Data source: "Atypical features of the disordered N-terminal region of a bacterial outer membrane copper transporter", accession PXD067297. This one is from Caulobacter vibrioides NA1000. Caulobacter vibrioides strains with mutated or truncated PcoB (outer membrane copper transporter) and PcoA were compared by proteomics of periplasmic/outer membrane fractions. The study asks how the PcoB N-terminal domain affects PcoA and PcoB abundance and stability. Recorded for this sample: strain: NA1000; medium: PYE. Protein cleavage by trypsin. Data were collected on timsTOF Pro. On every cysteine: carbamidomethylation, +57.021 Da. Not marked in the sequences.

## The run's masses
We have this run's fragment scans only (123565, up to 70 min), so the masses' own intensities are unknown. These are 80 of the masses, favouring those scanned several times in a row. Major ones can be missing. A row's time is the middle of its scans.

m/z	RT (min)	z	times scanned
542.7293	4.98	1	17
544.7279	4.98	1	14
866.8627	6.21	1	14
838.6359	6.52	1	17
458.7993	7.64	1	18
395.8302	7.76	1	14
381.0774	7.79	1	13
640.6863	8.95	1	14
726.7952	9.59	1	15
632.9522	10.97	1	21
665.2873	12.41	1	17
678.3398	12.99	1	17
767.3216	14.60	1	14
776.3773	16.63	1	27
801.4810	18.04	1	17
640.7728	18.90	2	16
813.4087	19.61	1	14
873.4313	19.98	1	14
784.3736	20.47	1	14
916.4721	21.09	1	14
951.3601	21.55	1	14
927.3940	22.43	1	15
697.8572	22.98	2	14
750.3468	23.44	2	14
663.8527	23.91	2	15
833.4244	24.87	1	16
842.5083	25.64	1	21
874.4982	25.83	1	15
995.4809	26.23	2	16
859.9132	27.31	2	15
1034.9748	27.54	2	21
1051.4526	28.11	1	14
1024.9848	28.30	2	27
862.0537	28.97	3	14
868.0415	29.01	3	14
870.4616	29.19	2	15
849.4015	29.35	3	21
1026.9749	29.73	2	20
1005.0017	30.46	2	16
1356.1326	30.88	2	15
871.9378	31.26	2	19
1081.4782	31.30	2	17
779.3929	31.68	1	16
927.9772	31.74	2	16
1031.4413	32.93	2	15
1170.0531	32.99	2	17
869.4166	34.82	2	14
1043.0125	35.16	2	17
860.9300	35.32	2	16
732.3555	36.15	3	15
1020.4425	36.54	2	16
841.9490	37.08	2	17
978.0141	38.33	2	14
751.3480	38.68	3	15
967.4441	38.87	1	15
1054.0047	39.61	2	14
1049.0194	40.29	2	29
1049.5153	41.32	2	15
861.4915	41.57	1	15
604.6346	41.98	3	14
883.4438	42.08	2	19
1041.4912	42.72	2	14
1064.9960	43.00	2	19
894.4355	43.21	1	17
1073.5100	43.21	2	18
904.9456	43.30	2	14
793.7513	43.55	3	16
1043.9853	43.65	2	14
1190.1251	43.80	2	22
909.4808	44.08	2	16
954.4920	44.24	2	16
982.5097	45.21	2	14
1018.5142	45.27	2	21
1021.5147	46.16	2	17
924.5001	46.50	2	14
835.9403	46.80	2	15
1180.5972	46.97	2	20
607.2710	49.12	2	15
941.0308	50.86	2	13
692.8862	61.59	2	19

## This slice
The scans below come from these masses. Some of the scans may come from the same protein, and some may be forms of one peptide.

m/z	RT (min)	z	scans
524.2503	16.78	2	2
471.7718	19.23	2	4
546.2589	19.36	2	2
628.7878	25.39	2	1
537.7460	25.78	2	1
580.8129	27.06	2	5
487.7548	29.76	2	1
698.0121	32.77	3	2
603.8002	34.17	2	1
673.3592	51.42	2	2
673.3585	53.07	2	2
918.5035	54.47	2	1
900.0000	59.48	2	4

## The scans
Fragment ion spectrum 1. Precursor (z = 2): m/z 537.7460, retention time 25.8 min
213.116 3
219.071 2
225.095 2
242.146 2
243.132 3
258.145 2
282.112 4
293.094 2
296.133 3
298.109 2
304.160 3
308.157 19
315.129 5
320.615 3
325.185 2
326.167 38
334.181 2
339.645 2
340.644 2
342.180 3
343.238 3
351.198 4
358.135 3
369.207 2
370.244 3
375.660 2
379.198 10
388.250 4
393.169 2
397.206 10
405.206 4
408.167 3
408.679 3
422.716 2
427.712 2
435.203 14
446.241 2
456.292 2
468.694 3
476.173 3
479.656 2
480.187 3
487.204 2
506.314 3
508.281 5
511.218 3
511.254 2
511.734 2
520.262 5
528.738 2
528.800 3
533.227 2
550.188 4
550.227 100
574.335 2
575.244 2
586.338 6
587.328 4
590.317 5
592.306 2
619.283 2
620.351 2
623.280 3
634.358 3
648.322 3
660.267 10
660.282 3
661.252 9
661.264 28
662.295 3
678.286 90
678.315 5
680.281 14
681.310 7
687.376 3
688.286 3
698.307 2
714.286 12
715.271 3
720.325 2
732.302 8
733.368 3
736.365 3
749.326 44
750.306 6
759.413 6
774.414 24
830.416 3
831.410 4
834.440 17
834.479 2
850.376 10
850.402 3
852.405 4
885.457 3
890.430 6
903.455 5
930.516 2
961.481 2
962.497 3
Candidates:
1. (pyro)-QITAQDMER | 99%
Explained peaks: y2 304.160; b3-H2O 308.157; int. AQD 315.129; b3 326.167; y5++ 339.645; b4-H2O 379.198; b4 397.206; y3 435.203; parent-H2O++ 528.738; y4 550.227; y5-H2O 660.282; y5-NH3 661.264; y5 678.286; y6-NH3 732.302; y6 749.326; y7 850.376

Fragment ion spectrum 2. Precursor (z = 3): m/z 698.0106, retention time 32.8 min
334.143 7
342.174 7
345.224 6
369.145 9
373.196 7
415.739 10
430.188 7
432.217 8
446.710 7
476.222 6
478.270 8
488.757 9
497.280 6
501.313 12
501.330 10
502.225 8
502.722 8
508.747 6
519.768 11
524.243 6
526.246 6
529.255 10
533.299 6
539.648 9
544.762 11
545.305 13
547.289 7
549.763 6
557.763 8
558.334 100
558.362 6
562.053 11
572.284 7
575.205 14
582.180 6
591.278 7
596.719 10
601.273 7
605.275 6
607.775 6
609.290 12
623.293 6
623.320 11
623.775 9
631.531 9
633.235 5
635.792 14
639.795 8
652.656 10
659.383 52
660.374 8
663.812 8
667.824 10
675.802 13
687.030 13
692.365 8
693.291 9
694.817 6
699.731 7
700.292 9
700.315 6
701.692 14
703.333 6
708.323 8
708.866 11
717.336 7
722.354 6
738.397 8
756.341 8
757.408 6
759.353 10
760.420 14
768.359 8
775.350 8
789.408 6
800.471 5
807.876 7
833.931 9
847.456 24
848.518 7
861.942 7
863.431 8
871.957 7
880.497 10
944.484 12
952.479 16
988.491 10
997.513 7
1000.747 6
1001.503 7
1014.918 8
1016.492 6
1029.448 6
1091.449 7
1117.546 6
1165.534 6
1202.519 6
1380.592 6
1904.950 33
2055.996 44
Candidates:
1. TSYGTLHDQLQ(deam)STTGGVLGR | 80%
2. TSYGTLHDQ(deam)LQSTTGGVLGR | 15%
Too few site-determining ions to place the modification firmly.
Explained peaks for the first candidate: b3-H2O 334.143; y3 345.224; y10++ 488.757; y5 501.313; b9++ 502.225; b9++ iso1 502.722; y11++ 545.305; b10-H2O++ 549.763; y6 558.334; b6 623.293; y7 659.383; b13-H2O++ 708.323; b13++ 717.336; b14-NH3++ 759.353; y8 760.420; y16-NH3++ 833.931; y9 847.456; y17-H2O++ 861.942; y18++ 952.479

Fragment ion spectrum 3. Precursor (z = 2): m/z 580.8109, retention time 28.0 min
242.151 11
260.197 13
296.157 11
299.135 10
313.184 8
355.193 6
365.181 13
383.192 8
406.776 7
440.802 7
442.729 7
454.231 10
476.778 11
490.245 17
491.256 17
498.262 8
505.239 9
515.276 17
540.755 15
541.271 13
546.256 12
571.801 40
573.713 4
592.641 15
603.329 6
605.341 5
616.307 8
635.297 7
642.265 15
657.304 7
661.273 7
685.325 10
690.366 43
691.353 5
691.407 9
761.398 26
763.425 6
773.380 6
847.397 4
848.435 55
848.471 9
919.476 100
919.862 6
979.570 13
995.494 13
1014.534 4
Candidates:
1. QIASASLDDLK | 99%
Explained peaks: b2 242.151; y2 260.197; b3-NH3 296.157; b3 313.184; b4-NH3 383.192; b5-NH3 454.231; y4 490.245; b6-NH3 541.271; parent-H2O++ 571.801; y5 603.329; y6 690.366; y7 761.398; y8 848.435; y9 919.476; y10-H2O 1014.534

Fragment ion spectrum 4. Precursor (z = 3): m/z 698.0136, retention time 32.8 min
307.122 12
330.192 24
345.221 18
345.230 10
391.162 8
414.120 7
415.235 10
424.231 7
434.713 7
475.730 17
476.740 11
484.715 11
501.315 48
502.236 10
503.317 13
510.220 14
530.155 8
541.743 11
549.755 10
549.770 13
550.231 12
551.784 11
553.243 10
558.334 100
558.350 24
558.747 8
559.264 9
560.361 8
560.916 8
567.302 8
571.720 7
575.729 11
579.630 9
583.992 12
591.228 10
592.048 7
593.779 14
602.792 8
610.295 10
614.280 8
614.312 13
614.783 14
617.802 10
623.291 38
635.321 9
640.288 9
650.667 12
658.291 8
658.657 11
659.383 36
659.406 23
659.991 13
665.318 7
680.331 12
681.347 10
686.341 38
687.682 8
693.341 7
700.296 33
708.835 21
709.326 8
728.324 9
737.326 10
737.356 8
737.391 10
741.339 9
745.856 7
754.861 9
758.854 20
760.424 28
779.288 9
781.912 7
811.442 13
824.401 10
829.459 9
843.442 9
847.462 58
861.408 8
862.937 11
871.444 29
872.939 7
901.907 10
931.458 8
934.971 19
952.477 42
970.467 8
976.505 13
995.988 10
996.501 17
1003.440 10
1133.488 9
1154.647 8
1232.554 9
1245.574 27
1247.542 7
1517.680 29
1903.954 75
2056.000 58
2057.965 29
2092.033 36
Candidates:
1. TSYGTLHDQLQ(deam)STTGGVLGR | 99%
Explained peaks: y7++ 330.192; y3 345.221; b4-H2O 391.162; y9-H2O++ 415.235; y9++ 424.231; y5 501.315; b9++ 502.236; b5 510.220; b10-H2O++ 549.770; y6 558.334; b11-H2O++ 614.280; b11-NH3++ 614.783; b6 623.291; y18+++ 635.321; b12-NH3++ 658.291; y7 659.383; b14-H2O++ 758.854; y8 760.424; y9-H2O 829.459; y9 847.462; y18++ 952.477; y10 976.505; y19++ 995.988; b9 1003.440; b11 1245.574; b14-NH3 1517.680; y18 1903.954; parent 2092.033

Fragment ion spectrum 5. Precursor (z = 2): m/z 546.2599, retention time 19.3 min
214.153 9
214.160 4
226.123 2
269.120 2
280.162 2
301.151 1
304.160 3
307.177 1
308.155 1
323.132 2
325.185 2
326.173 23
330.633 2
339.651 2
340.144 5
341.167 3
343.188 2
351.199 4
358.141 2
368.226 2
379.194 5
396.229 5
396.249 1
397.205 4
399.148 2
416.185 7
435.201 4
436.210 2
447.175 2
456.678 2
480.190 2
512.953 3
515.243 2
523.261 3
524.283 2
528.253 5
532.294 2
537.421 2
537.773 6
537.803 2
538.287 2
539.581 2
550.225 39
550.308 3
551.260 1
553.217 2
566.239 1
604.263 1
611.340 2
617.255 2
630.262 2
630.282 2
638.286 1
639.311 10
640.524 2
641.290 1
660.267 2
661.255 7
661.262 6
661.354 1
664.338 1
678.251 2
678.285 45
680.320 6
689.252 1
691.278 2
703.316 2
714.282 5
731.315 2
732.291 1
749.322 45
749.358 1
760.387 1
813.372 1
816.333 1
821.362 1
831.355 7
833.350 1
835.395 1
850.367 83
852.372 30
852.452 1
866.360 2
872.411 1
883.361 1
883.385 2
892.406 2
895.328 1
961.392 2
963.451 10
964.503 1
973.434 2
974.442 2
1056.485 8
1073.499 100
Against scan 1, this peptide measures about 17.03 Da heavier. Recurring here: that scan's y2, y3, y4, y5, y6 and y7.
Candidates:
1. QITAQDMER | 99%
Explained peaks: a2 214.153; int. TAQ 301.151; y2 304.160; b3-H2O 325.185; b3-NH3 326.173; b4-NH3 397.205; y3 435.201; b5-H2O 524.283; y4 550.225; b6-H2O 639.311; y5-NH3 661.262; y5 678.285; y6-H2O 731.315; y6-NH3 732.291; y6 749.322; y7 850.367; y8 963.451

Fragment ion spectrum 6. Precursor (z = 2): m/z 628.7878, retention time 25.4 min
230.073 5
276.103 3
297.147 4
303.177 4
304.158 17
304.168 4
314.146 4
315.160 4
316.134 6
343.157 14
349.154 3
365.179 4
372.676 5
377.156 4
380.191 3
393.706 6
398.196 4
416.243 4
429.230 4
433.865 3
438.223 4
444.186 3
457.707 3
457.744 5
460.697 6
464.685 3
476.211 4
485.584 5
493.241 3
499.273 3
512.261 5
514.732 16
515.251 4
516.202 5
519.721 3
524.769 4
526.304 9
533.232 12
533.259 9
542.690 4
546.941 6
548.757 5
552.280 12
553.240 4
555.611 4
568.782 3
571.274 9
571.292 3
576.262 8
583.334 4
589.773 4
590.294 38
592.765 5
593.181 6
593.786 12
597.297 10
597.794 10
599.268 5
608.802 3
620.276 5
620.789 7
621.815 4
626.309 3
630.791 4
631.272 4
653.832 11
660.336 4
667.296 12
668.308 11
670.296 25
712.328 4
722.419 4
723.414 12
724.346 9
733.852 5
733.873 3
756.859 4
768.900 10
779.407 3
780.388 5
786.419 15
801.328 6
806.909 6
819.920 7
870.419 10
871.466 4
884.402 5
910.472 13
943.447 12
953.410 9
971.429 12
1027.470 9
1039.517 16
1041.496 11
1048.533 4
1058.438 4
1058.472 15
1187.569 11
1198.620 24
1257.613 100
Candidates:
1. DLGGLMHGGDQ(deam)R | 99%
Explained peaks: y2 304.158; b4 343.157; y8++ 457.707; y4 476.211; y10++ 514.732; y5-NH3 516.202; y5 533.232; y11++ 571.274; parent-NH3++ 620.276; y6 670.296; b7 724.346; y7 801.328; b10 953.410; y9 971.429

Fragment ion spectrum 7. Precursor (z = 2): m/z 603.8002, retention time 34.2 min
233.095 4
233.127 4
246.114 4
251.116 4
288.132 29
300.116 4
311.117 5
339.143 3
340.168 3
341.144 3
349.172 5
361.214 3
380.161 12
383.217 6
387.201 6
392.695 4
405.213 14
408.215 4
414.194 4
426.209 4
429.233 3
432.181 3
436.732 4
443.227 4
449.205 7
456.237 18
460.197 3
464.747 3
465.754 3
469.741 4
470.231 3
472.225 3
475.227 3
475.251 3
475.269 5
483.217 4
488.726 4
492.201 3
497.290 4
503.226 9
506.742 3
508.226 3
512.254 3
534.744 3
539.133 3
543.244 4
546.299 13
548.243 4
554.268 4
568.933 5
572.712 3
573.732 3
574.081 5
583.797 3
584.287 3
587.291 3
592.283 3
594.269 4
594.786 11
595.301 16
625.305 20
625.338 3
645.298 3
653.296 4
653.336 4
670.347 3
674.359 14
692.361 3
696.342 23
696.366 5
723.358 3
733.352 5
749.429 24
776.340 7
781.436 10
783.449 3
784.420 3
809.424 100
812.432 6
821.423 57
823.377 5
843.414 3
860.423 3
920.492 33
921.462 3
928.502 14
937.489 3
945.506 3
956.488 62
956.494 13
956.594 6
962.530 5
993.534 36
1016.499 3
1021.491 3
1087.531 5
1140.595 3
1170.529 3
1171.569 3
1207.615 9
Candidates:
1. GRPDQAALFMT | 99%
Explained peaks: y2-H2O 233.095; int. PDQ 341.144; y3-H2O 380.161; b8++ 405.213; b4 426.209; b9-H2O++ 469.741; int. PDQAA 483.217; b5 554.268; b6 625.305; y6 653.336; b7 696.342; a8 781.436; b8 809.424; a9 928.502; b9 956.494; b10 1087.531

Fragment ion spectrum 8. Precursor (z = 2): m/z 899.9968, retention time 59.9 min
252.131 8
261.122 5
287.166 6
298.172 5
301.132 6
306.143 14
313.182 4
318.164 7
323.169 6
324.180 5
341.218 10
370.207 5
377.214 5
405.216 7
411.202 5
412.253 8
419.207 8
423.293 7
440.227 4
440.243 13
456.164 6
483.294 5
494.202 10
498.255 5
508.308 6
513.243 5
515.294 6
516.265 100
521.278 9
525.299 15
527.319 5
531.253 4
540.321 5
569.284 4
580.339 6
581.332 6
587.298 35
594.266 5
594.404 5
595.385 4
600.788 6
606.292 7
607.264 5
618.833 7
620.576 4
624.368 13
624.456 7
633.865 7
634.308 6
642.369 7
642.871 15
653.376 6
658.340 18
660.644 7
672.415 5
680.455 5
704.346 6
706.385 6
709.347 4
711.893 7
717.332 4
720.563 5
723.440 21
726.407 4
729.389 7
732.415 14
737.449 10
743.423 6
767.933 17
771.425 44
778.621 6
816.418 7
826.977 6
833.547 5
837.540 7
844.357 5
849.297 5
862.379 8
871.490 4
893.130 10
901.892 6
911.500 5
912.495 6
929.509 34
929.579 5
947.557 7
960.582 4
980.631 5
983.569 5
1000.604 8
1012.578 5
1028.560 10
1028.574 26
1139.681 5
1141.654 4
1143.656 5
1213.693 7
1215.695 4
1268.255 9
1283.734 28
Candidates:
1. SAFVGSGPLLVLAAPTAVE | 99%
Explained peaks: b3 306.143; y3 318.164; a4 377.214; b4 405.216; y4 419.207; int. PLLV 423.293; y5-H2O 498.255; y5 516.265; b6-H2O 531.253; y6-H2O 569.284; y6 587.298; b7 606.292; y7 658.340; y8 771.425; b9 816.418; b10-H2O 911.500; b10 929.509; y10 983.569; b11 1028.574; b12 1141.654; b14 1283.734

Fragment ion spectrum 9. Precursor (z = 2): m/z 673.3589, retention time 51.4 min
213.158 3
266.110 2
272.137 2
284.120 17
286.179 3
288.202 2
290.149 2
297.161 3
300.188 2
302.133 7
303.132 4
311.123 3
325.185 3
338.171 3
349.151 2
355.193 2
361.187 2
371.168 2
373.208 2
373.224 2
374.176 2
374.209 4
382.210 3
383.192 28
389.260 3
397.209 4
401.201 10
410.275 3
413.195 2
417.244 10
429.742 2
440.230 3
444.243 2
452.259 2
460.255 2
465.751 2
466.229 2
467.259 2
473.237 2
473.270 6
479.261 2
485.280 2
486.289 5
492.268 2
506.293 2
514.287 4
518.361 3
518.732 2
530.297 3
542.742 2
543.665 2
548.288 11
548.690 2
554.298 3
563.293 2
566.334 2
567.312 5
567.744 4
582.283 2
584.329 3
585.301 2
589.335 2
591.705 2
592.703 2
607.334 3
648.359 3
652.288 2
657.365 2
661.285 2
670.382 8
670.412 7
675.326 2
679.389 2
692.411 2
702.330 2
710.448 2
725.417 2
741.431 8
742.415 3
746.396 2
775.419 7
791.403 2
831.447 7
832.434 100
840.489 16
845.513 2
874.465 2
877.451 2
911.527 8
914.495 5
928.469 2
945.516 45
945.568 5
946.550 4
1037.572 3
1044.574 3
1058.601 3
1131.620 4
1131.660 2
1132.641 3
Candidates:
1. DVSVLGQVMQ(deam)LR | 99%
Explained peaks: int. VL 213.158; b3-H2O 284.120; y2 288.202; b3 302.133; a4 373.208; int. MQ(deam)L 374.176; b4-H2O 383.192; b4 401.201; y3 417.244; y8++ 473.270; a5 486.289; b5 514.287; y4 548.288; y11-NH3++ 607.334; y6 775.419; y7 832.434; y8 945.516; y9 1044.574; y10 1131.620

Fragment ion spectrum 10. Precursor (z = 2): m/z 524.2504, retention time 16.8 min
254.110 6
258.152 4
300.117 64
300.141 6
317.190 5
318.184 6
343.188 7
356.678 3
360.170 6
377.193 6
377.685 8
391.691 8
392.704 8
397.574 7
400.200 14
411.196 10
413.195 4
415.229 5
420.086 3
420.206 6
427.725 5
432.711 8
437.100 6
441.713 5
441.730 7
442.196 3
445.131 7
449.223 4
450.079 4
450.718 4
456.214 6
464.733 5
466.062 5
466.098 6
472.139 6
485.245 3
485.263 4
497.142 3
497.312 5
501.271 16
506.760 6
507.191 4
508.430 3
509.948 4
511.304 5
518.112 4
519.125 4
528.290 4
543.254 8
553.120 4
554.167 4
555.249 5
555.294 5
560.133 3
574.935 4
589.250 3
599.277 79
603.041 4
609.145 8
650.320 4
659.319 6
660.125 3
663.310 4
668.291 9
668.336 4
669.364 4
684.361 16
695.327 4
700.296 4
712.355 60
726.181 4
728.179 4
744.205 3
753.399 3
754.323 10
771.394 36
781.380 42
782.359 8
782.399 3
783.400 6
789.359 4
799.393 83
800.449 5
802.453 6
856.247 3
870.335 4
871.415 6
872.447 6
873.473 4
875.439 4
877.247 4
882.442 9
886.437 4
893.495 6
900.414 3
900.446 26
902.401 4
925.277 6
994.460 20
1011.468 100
Candidates:
1. TRPEDLSTE | 90%
Explained peaks: b2 258.152; b5++ 300.141; b7-NH3++ 391.691; b7++ 400.200; b8-H2O++ 441.713; y4 449.223; b8++ 450.718; b5 599.277; a6 684.361; b6-NH3 695.327; b6 712.355; a7 771.394; b7-H2O 781.380; b7-NH3 782.359; b7 799.393; a8 872.447; b8-H2O 882.442; b8 900.446

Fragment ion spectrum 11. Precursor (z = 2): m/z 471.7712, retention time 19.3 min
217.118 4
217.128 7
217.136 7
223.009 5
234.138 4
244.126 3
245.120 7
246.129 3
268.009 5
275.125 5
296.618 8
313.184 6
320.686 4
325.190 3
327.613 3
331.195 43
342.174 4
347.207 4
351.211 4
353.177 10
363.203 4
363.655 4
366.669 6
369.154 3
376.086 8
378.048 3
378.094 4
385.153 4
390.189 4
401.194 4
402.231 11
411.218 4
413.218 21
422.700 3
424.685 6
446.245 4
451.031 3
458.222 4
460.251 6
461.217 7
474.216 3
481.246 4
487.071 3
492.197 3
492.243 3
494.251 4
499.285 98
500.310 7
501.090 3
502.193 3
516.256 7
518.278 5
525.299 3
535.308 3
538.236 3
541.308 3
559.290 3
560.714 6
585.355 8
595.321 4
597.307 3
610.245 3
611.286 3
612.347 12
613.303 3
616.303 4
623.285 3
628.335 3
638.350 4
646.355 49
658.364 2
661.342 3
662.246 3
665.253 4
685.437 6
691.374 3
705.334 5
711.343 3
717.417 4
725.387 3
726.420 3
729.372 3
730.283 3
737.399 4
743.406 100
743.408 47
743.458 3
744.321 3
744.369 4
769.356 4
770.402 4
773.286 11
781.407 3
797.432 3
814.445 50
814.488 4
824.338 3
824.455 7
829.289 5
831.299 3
Candidates:
1. KAPFPAPSK | 99%
Explained peaks: y2-NH3 217.118; y3-H2O 313.184; y3 331.195; int. PAPS 353.177; y7-H2O++ 363.203; y4 402.231; int. APFP 413.218; y5 499.285; b5 541.308; b6-NH3 595.321; b6 612.347; y6-H2O 628.335; y6 646.355; y7-H2O 725.387; y7 743.408; y8-NH3 797.432; y8 814.445

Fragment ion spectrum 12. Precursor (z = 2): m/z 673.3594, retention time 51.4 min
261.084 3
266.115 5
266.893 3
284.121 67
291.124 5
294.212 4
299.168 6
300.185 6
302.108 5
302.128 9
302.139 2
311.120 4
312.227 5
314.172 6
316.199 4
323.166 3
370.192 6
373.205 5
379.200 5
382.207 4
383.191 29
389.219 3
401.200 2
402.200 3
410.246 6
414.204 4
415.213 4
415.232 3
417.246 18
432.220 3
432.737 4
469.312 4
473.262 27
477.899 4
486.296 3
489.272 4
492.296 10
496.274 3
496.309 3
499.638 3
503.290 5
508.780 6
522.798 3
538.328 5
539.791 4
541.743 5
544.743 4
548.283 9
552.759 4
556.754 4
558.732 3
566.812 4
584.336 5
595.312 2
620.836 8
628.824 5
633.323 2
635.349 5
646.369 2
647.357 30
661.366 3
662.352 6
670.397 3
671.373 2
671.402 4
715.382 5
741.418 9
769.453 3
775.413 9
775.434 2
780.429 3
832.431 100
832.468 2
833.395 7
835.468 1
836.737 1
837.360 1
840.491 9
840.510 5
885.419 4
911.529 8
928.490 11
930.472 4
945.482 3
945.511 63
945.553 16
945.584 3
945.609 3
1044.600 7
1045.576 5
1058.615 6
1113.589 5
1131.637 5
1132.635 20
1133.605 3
The same precursor as scan 9 and at about the same time. The peaks in common include scan 9's b4, y3, y4, y6, y7, y8, y8++ and y10.
Candidates:
1. DVSVLGQVMQ(deam)LR | 98%
Explained peaks: b3-H2O 284.121; b3 302.139; a4 373.205; b4-H2O 383.191; b4 401.200; y3 417.246; y8++ 473.262; b5-H2O 496.274; y9++ 522.798; y4 548.283; y5 647.357; y6 775.413; b8-H2O 780.429; y7 832.431; y8-NH3 928.490; y8 945.511; y9 1044.600; y10-H2O 1113.589; y10 1131.637

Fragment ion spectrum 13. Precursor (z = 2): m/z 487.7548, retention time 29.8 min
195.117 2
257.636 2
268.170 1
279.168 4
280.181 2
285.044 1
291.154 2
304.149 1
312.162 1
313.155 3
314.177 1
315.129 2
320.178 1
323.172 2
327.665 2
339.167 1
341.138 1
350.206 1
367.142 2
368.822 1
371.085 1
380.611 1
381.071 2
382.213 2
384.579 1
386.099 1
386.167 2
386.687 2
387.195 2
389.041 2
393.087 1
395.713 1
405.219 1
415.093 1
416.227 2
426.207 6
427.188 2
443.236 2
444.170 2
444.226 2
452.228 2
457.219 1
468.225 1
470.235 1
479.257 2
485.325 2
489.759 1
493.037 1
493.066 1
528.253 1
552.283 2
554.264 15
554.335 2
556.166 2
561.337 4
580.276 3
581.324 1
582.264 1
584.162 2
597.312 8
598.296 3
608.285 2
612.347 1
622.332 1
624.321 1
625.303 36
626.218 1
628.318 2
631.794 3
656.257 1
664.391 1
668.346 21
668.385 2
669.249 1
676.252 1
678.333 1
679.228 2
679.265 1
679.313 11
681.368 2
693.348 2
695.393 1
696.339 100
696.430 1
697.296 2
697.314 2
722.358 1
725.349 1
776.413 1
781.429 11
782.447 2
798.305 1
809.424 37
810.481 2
Compared with scan 7, the neutral mass is about 232.09 Da lighter. Shared peaks include scan 7's b4, b5, b6, b7, b8 and b8++.
Candidates:
1. GRPDQAALF | 95%
Explained peaks: y2 279.168; b6-H2O++ 304.149; b6++ 313.155; int. DQA 315.129; y3 350.206; int. DQAA 386.167; b8++ 405.219; b4 426.207; b5 554.264; b6 625.303; a7 668.346; b7-H2O 678.333; b7-NH3 679.313; b7 696.339; a8 781.429; b8 809.424

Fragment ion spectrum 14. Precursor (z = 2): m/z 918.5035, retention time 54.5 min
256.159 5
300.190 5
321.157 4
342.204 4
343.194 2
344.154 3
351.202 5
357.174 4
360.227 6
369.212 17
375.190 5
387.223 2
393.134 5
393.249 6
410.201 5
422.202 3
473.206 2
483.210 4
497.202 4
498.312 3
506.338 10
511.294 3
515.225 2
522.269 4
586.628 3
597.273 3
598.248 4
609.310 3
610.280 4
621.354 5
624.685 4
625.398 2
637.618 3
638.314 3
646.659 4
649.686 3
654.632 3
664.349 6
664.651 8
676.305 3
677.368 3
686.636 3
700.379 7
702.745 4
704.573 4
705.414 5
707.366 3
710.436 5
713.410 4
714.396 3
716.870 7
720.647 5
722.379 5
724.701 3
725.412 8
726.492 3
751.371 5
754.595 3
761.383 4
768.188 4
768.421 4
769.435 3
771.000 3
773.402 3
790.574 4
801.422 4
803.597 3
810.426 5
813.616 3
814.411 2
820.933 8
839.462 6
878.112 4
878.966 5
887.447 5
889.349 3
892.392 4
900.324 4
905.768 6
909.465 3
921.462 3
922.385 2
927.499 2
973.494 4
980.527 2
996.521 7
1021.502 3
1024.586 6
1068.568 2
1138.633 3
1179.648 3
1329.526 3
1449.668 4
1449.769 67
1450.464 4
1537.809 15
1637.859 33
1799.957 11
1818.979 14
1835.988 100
Candidates:
1. VVTSPSQNLAAFDLFVK | 99%
Explained peaks: b3 300.190; int. LFV 360.227; b4-H2O 369.212; b4 387.223; y3 393.249; y4 506.338; y5 621.354; y13-NH3++ 716.870; y6 768.421; y15-H2O++ 810.426; y7 839.462; b9-NH3 909.465; b11 1068.568; y13 1449.769; y15 1637.859; parent 1835.988

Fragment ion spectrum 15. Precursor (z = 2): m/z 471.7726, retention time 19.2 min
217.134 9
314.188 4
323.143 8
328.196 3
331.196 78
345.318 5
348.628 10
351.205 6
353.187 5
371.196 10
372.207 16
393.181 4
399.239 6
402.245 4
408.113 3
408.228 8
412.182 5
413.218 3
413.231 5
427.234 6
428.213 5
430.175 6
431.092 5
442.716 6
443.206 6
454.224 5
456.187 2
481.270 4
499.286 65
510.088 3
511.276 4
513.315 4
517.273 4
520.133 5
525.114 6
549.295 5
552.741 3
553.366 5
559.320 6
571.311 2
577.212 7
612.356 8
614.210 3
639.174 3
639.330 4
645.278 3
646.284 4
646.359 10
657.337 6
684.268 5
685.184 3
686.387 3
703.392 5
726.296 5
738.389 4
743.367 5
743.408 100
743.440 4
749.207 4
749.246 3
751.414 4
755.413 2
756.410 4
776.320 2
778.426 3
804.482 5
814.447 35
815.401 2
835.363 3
The same precursor as scan 11 and at about the same time. Recurring here: that scan's b6, y3, y5, y6, y7 and y8.
Candidates:
1. KAPFPAPSK | 99%
Explained peaks: y3 331.196; y7++ 372.207; int. APFP 413.218; b4-NH3 427.234; y5-H2O 481.270; y5 499.286; b6 612.356; y6 646.359; y7 743.408; b8-H2O 778.426; y8 814.447

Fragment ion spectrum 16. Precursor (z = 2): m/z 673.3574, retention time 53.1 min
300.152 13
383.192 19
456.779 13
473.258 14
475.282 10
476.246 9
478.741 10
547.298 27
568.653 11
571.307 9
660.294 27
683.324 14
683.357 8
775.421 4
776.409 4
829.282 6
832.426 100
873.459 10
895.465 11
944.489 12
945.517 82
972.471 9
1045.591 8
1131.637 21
The same precursor as scan 9, but 2 min later. A modification may sit on another residue here, which would move the fragments between the two sites. Recurring here: that scan's y6, y7, y8, y8++ and y10.
Candidates:
1. DVSVLGQ(deam)VMQLR | 85%
Explained peaks: int. LGQ(deam) 300.152; b4-H2O 383.192; y8++ 473.258; y4 547.298; b6 571.307; b7-NH3 683.324; y6 775.421; y7 832.426; y8 945.517; y10 1131.637

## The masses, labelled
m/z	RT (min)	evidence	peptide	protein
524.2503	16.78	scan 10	TRPEDLSTE	Peptidase, M16 family (A0A0H3CCX1)
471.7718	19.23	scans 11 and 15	KAPFPAPSK	Peptidase, M16 family (A0A0H3CCX1)
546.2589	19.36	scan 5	QITAQDMER	Peptidase, M16 family (A0A0H3CCX1)
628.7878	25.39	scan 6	DLGGLMHGGDQ(deam)R	Peptidase, M16 family (A0A0H3CCX1)
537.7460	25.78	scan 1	(pyro)-QITAQDMER	Peptidase, M16 family (A0A0H3CCX1)
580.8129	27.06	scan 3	QIASASLDDLK	Peptidase, M16 family (A0A0H3CCX1)
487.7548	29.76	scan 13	GRPDQAALF	Peptidase, M16 family (A0A0H3CCX1)
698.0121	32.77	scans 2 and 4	TSYGTLHDQLQ(deam)STTGGVLGR	Peptidase, M16 family (A0A0H3CCX1)
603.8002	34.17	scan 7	GRPDQAALFMT	Peptidase, M16 family (A0A0H3CCX1)
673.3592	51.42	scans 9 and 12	DVSVLGQVMQ(deam)LR	Peptidase, M16 family (A0A0H3CCX1)
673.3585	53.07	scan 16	DVSVLGQ(deam)VMQLR	Peptidase, M16 family (A0A0H3CCX1)
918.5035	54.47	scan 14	VVTSPSQNLAAFDLFVK	Peptidase, M16 family (A0A0H3CCX1)
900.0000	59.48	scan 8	SAFVGSGPLLVLAAPTAVE	Peptidase, M16 family (A0A0H3CCX1)

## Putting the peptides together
- Scans 1, 2, 3, 4, 5, 6, 7, 8, 9, 10, 11, 12, 13, 14, 15 and 16: 11 peptides of Peptidase, M16 family (CCNA_02721, A0A0H3CCX1). These scans cover residues 460-476, 489-507, 615-623, 647-655, 678-709, 717-727, 777-785, 794-804 and 819-830 of its 976 residues.